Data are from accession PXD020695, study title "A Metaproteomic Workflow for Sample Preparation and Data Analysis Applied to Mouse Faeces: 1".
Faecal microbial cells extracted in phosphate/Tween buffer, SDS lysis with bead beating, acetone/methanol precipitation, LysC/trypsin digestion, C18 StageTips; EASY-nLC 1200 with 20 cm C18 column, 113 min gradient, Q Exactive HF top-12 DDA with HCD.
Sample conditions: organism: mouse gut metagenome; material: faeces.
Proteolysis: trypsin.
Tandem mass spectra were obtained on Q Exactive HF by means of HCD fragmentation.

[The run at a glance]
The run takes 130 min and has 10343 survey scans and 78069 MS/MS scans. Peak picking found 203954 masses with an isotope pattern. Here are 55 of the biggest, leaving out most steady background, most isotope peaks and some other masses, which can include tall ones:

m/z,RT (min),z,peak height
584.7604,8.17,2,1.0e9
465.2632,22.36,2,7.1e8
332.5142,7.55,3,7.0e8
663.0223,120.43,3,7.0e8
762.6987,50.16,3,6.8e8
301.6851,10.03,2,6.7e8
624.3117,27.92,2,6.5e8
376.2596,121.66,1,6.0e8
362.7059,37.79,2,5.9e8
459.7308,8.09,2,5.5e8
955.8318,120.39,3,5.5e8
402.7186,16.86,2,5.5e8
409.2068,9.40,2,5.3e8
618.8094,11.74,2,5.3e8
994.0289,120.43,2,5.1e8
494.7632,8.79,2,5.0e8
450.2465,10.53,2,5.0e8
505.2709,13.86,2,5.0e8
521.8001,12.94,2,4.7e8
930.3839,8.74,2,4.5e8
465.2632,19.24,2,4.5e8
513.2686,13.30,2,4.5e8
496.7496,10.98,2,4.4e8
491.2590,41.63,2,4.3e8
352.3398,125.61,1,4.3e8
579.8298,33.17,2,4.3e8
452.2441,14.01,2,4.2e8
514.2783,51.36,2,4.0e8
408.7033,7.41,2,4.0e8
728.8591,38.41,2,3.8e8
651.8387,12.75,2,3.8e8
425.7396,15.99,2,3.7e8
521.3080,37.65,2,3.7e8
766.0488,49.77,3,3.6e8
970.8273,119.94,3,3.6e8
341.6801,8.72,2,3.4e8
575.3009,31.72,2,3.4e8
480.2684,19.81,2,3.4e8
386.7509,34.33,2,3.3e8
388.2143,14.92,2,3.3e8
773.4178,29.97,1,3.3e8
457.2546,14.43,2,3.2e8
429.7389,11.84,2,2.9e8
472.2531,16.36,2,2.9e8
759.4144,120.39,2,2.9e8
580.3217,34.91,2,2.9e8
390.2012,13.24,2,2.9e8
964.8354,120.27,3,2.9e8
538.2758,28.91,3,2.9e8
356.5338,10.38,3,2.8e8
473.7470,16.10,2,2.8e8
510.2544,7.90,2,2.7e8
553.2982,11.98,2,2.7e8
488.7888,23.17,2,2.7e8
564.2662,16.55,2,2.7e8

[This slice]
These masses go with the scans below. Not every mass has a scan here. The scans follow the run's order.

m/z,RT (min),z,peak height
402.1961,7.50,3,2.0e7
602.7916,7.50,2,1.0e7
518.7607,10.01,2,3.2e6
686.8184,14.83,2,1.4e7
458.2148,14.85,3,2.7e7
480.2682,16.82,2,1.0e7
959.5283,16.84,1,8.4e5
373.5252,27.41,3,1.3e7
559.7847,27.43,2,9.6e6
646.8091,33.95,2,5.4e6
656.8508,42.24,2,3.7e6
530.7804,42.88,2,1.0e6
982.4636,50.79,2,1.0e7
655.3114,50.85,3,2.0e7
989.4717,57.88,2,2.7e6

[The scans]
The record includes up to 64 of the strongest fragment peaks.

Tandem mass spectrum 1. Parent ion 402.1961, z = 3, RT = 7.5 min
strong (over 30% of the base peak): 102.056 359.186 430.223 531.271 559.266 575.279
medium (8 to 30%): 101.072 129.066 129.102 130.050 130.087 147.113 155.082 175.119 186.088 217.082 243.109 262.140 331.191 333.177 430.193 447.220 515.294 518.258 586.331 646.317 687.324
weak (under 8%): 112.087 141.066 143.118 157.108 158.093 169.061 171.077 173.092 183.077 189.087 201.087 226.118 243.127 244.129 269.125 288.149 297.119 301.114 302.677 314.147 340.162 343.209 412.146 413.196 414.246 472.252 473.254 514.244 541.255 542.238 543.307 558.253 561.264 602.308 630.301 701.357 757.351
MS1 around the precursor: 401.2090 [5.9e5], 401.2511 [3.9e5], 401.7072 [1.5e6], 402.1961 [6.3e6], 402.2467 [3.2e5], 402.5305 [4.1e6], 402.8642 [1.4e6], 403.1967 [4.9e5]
Annotation: 147.113 -> y1+ +K, 262.140 -> y2+ +D, 333.177 -> y3+ +A, 447.220 -> y4+ +N, 518.258 -> y5+ +A, 575.279 -> y6+ +G, 646.317 -> y7+ +A, 288.149 -> b2+ +RM, 359.186 -> b3+ +A, 430.223 -> b4+ +A, 559.266 -> b5+ +E, 630.301 -> b6+ +A, 687.324 -> b7+ +G, 129.102 -> y1-H2O+, 130.087 -> y1-NH3+, 244.129 -> y2-H2O+, 430.193 -> y4-NH3+, 558.253 -> y6-NH3+, 757.351 -> y8-H2O+, 413.196 -> b4-NH3+, 541.255 -> b5-H2O+, 542.238 -> b5-NH3+, 331.191 -> a3+, 531.271 -> a5+, 602.308 -> a6+, 101.072 -> int(AG-CO), 129.066 -> int(AG), 158.093 -> int(AN-CO), 173.092 -> int(AE-CO), 183.077 -> int(AE-H2O), 186.088 -> int(AN), 201.087 -> int(AE), 243.109 -> int(GAN), 301.114 -> int(NAD), 314.147 -> int(AGAN), 102.056 -> immonium E, 112.087 -> immonium R-NH3
Top hit: RMAAEAGANADK, probability 99%

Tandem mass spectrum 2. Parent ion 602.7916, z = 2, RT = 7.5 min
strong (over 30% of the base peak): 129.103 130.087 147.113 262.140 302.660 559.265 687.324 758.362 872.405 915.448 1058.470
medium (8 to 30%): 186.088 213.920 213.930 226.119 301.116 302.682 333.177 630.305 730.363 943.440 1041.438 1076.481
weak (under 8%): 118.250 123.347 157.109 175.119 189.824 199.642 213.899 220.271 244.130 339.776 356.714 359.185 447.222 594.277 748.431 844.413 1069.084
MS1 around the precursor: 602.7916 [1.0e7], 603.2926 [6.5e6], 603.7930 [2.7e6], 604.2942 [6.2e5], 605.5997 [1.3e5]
The same neutral mass as scan 1, in a different charge state and at about the same time. Recurring here: scan 1's b3+, b5+, b6+, b7+, y1+, y2+, y3+ and y4+.
Annotation: 147.113 -> y1+ +K, 262.140 -> y2+ +D, 333.177 -> y3+ +A, 447.222 -> y4+ +N, 359.185 -> b3+ +RMA, 559.265 -> b5+ +AE, 630.305 -> b6+ +A, 687.324 -> b7+ +G, 758.362 -> b8+ +A, 872.405 -> b9+ +N, 943.440 -> b10+ +A, 1058.470 -> b11+ +D, 129.103 -> y1-H2O+, 130.087 -> y1-NH3+, 244.130 -> y2-H2O+, 1041.438 -> b11-NH3+, 730.363 -> a8+, 844.413 -> a9+, 915.448 -> a10+, 594.277 -> precursor-NH3++, 186.088 -> int(AN), 301.116 -> int(NAD)
Top hit: RMAAEAGANADK, probability 99%

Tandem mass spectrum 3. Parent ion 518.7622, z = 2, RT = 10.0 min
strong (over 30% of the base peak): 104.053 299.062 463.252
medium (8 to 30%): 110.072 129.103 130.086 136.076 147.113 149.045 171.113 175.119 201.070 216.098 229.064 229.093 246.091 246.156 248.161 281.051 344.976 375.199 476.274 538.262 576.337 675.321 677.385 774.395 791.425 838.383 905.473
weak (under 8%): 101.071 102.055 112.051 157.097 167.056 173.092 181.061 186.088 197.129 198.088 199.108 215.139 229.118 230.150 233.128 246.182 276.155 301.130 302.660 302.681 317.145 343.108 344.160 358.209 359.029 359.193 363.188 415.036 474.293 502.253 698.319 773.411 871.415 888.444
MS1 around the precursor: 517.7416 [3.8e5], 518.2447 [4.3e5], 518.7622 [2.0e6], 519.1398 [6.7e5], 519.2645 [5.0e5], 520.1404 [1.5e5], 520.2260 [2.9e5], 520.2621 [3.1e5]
Annotation: 147.113 -> y1+ +K, 248.161 -> y2+ +T, 463.252 -> y4+ +SQ, 576.337 -> y5+ +L, 677.385 -> y6+ +T, 791.425 -> y7+ +N, 905.473 -> y8+ +N, 246.091 -> b2+ +MN, 129.103 -> y1-H2O+, 130.086 -> y1-NH3+, 230.150 -> y2-H2O+, 358.209 -> y3-H2O+, 359.193 -> y3-NH3+, 773.411 -> y7-H2O+, 774.395 -> y7-NH3+, 888.444 -> y8-NH3+, 229.064 -> b2-NH3+, 343.108 -> b3-NH3+, 197.129 -> int(TL-H2O), 198.088 -> int(NT-H2O), 215.139 -> int(TL), 216.098 -> int(NT), 229.093 -> int(NN), 317.145 -> int(SQT), 101.071 -> immonium Q, 104.053 -> immonium M
Top hit: MNNTLSQTK, probability 99%

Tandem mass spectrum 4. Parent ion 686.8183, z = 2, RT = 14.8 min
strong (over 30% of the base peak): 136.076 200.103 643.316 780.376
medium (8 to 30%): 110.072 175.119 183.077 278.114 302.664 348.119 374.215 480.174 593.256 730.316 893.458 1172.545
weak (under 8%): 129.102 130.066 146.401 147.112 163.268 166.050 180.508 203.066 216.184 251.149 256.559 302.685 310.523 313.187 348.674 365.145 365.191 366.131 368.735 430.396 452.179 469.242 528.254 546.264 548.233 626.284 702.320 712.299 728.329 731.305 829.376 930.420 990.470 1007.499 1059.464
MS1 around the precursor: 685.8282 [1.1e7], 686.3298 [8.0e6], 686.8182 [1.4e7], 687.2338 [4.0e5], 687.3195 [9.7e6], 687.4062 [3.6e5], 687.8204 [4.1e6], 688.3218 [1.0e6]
Annotation: 175.119 -> y1+ +R, 374.215 -> y3+ +AQ, 546.264 -> y5+ +GD, 643.316 -> y6+ +P, 780.376 -> y7+ +H, 893.458 -> y8+ +L, 1007.499 -> y9+ +N, 203.066 -> b2+ +DS, 366.131 -> b3+ +Y, 480.174 -> b4+ +N, 593.256 -> b5+ +L, 730.316 -> b6+ +H, 528.254 -> y5-H2O+, 626.284 -> y6-NH3+, 990.470 -> y9-NH3+, 348.119 -> b3-H2O+, 712.299 -> b6-H2O+, 452.179 -> a4+, 702.320 -> a6+, 200.103 -> int(AQ), 251.149 -> int(LH), 278.114 -> int(YN), 365.145 -> int(SYN), 365.191 -> int(NLH), 110.072 -> immonium H, 136.076 -> immonium Y
Top hit: DSYNLHPGDAQR, probability 99%

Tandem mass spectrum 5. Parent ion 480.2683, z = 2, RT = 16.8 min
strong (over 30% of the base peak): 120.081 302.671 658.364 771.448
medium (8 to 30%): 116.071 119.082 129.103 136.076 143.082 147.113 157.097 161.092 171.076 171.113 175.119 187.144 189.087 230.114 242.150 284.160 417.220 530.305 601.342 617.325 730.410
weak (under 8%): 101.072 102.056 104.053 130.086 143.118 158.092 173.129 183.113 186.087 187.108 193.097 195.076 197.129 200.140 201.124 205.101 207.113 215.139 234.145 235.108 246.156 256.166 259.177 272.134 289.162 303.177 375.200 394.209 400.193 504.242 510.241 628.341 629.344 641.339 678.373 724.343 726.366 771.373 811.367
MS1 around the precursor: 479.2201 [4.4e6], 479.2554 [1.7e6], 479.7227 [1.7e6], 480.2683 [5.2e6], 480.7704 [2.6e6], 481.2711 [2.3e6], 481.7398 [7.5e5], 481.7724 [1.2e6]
Annotation: 175.119 -> y1+ +R, 289.162 -> y2+ +N, 417.220 -> y3+ +Q, 530.305 -> y4+ +L, 658.364 -> y5+ +Q, 771.448 -> y6+ +L, 189.087 -> b2+ +TS, 158.092 -> y1-NH3+, 272.134 -> y2-NH3+, 400.193 -> y3-NH3+, 641.339 -> y5-NH3+, 171.076 -> b2-H2O+, 284.160 -> b3-H2O+, 161.092 -> a2+, 173.129 -> int(SL-CO), 183.113 -> int(SL-H2O), 201.124 -> int(SL), 242.150 -> int(LQ), 101.072 -> immonium Q
Top hit: TSLQLQNR, probability 99%

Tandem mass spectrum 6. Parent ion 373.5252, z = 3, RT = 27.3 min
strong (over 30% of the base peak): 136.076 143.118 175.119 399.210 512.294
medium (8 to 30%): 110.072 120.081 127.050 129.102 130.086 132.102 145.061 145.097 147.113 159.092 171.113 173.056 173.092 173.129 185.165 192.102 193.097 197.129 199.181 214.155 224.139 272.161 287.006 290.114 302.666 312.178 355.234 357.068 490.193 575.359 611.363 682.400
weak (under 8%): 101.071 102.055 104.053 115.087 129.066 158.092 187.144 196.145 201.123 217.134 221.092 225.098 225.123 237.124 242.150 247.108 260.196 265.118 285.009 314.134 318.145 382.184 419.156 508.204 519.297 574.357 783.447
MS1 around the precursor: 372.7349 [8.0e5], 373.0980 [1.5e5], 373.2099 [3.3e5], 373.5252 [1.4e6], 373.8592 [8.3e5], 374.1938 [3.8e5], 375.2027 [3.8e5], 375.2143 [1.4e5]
Annotation: 175.119 -> y1+ +R, 312.178 -> y2+ +H, 399.210 -> y3+ +S, 512.294 -> y4+ +I, 611.363 -> y5+ +V, 682.400 -> y6+ +A, 783.447 -> y7+ +T, 173.056 -> b2+ +N(+0.98)G, 508.204 -> b5+ +YTA, 158.092 -> y1-NH3+, 382.184 -> y3-NH3+, 419.156 -> b4-H2O+, 490.193 -> b5-H2O+, 145.061 -> a2+, 143.118 -> int(AV-CO), 145.097 -> int(TA-CO), 171.113 -> int(AV), 173.092 -> int(TA), 173.129 -> int(IS-CO), 193.097 -> int(GY-CO), 201.123 -> int(IS), 221.092 -> int(GY), 225.098 -> int(SH), 237.124 -> int(YT-CO), 247.108 -> int(YT-H2O), 265.118 -> int(YT), 272.161 -> int(TAV), 110.072 -> immonium H, 136.076 -> immonium Y
Top hit: N(+0.98)GYTAVISHR, probability 98%

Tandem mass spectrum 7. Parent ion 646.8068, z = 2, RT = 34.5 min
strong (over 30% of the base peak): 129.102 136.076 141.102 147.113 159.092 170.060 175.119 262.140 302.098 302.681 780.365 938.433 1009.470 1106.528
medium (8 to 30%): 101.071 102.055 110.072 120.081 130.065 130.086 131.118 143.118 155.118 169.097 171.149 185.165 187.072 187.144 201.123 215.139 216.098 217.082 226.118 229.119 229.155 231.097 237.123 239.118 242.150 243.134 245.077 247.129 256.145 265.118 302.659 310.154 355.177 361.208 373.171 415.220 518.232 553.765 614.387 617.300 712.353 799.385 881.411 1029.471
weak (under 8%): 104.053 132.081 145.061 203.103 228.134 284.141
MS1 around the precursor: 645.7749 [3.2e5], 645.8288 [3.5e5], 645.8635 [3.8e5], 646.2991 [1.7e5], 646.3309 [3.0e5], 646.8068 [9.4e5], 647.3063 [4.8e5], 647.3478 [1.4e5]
Annotation: 175.119 -> y1+ +R, 518.232 -> y4+ +NND, 617.300 -> y5+ +V, 780.365 -> y6+ +Y, 881.411 -> y7+ +T, 938.433 -> y8+ +G, 1009.470 -> y9+ +A, 1106.528 -> y10+ +P, 553.765 -> y10++, 284.141 -> b2+ +WP, 355.177 -> b3+ +A, 256.145 -> a2+, 226.118 -> int(PAG), 136.076 -> immonium Y, 159.092 -> immonium W
Top hit: WPAGTYVNNDR, probability 99%

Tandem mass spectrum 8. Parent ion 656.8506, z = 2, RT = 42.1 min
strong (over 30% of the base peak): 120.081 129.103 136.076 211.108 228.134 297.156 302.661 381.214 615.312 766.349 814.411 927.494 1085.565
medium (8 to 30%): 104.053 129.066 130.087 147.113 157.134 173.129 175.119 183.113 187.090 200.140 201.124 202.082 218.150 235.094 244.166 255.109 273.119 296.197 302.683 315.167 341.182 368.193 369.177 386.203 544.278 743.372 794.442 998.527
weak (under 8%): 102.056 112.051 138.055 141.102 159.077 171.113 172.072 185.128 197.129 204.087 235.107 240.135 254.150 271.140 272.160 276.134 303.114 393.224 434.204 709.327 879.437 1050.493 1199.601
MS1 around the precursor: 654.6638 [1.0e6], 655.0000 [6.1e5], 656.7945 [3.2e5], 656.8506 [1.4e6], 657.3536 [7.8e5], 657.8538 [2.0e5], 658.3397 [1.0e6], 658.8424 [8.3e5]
Annotation: 147.113 -> y1+ +K, 218.150 -> y2+ +A, 381.214 -> y3+ +Y, 544.278 -> y4+ +Y, 615.312 -> y5+ +A, 743.372 -> y6+ +Q, 814.411 -> y7+ +A, 927.494 -> y8+ +I, 998.527 -> y9+ +A, 1085.565 -> y10+ +S, 1199.601 -> y11+ +N, 228.134 -> b2+ +LN, 315.167 -> b3+ +S, 386.203 -> b4+ +A, 129.103 -> y1-H2O+, 130.087 -> y1-NH3+, 201.124 -> y2-NH3+, 211.108 -> b2-NH3+, 297.156 -> b3-H2O+, 368.193 -> b4-H2O+, 369.177 -> b4-NH3+, 200.140 -> a2+, 157.134 -> int(AI-CO), 159.077 -> int(SA), 185.128 -> int(AI), 202.082 -> int(NS), 235.107 -> int(AY), 254.150 -> int(SAI-H2O), 255.109 -> int(NSA-H2O), 271.140 -> int(AQA), 272.160 -> int(SAI), 273.119 -> int(NSA), 434.204 -> int(AQAY), 136.076 -> immonium Y
Top hit: LNSAIAQAYYAK, probability 99%

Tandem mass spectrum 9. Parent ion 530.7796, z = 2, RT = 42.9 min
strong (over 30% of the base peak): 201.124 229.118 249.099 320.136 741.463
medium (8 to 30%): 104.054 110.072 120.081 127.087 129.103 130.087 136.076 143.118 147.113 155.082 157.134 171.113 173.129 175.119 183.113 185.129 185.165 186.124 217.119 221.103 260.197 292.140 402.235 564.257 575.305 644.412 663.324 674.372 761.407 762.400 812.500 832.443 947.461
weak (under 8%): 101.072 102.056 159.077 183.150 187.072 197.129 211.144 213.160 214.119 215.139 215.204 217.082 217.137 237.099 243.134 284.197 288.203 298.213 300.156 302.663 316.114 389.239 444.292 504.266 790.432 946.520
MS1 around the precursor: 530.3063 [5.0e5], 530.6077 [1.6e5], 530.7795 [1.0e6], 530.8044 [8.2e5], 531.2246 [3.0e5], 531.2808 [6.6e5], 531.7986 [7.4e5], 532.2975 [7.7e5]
Annotation: 147.113 -> y1+ +K, 260.197 -> y2+ +L, 389.239 -> y3+ +E, 504.266 -> y4+ +D, 575.305 -> y5+ +A, 674.372 -> y6+ +V, 761.407 -> y7+ +S, 832.443 -> y8+ +A, 947.461 -> y9+ +D, 229.118 -> b2+ +LD, 300.156 -> b3+ +A, 129.103 -> y1-H2O+, 130.087 -> y1-NH3+, 201.124 -> a2+, 316.114 -> int(ADE), 102.056 -> immonium E
Top hit: LDASVADELK, probability 99%

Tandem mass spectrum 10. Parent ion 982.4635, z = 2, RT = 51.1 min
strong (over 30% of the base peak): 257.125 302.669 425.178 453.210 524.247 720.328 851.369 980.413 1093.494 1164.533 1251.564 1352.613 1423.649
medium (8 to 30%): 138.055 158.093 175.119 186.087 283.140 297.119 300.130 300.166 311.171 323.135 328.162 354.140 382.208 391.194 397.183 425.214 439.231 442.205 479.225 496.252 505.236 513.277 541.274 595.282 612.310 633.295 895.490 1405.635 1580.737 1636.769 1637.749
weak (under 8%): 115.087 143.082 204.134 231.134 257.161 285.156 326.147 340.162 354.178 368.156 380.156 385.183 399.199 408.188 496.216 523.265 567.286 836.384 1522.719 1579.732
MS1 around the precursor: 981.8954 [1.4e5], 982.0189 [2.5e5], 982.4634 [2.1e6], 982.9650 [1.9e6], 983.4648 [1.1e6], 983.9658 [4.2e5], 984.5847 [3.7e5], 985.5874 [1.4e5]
Annotation: 175.119 -> y1+ +R, 391.194 -> y3+ +SE, 505.236 -> y4+ +N, 633.295 -> y5+ +Q, 720.328 -> y6+ +S, 851.369 -> y7+ +M, 980.413 -> y8+ +E, 1093.494 -> y9+ +L, 1164.533 -> y10+ +A, 1251.564 -> y11+ +S, 1352.613 -> y12+ +T, 1423.649 -> y13+ +A, 1522.719 -> y14+ +V, 1579.732 -> y15+ +G, 1636.769 -> y16+ +G, 143.082 -> b2+ +AA, 257.125 -> b3+ +N, 328.162 -> b4+ +A, 385.183 -> b5+ +G, 442.205 -> b6+ +G, 541.274 -> b7+ +V, 612.310 -> b8+ +A, 158.093 -> y1-NH3+, 1405.635 -> y13-H2O+, 368.156 -> b5-NH3+, 425.178 -> b6-NH3+, 523.265 -> b7-H2O+, 524.247 -> b7-NH3+, 595.282 -> b8-NH3+, 115.087 -> a2+, 300.166 -> a4+, 513.277 -> a7+, 186.087 -> int(AN), 285.156 -> int(AGGV), 300.130 -> int(NAGG), 1580.737 -> y15+ 13C
Top hit: AANAGGVATSALEMSQNSER, probability 99%

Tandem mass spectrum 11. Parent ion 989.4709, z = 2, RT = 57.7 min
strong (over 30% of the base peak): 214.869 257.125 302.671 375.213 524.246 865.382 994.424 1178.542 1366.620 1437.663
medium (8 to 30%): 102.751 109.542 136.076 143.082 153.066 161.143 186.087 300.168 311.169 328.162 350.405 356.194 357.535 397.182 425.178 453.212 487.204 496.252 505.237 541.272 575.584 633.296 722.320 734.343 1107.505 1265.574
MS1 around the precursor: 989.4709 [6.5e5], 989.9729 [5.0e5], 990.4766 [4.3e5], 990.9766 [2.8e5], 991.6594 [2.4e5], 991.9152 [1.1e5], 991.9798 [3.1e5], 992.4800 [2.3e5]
Annotation: 734.343 -> y6+, 865.382 -> y7+ +M, 994.424 -> y8+ +E, 1107.505 -> y9+ +L, 1178.542 -> y10+ +A, 1265.574 -> y11+ +S, 633.296 -> y11++, 1366.620 -> y12+ +T, 1437.663 -> y13+ +A, 143.082 -> b2+ +AA, 257.125 -> b3+ +N, 328.162 -> b4+ +A, 541.272 -> b7+ +GGV, 300.168 -> y2-H2O+, 425.178 -> b6-NH3+, 524.246 -> b7-NH3+, 186.087 -> int(AN)
Top hit: AANAGGVATSALEMSQNSE(+14.02)R, probability 30% or something unlisted, probability 70%

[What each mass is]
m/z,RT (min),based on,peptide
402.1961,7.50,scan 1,RMAAEAGANADK
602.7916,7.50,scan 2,RMAAEAGANADK
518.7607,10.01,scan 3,MNNTLSQTK
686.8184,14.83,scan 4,DSYNLHPGDAQR
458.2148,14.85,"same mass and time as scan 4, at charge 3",DSYNLHPGDAQR
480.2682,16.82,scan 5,TSLQLQNR
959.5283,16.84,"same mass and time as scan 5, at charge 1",TSLQLQNR
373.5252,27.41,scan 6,N(+0.98)GYTAVISHR
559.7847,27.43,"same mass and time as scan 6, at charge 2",N(+0.98)GYTAVISHR
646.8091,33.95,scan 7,WPAGTYVNNDR
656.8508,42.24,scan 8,LNSAIAQAYYAK
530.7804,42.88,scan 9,LDASVADELK
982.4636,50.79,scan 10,AANAGGVATSALEMSQNSER
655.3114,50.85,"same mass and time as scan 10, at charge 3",AANAGGVATSALEMSQNSER
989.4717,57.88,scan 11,AANAGGVATSALEMSQNSE(+14.02)R (only a guess)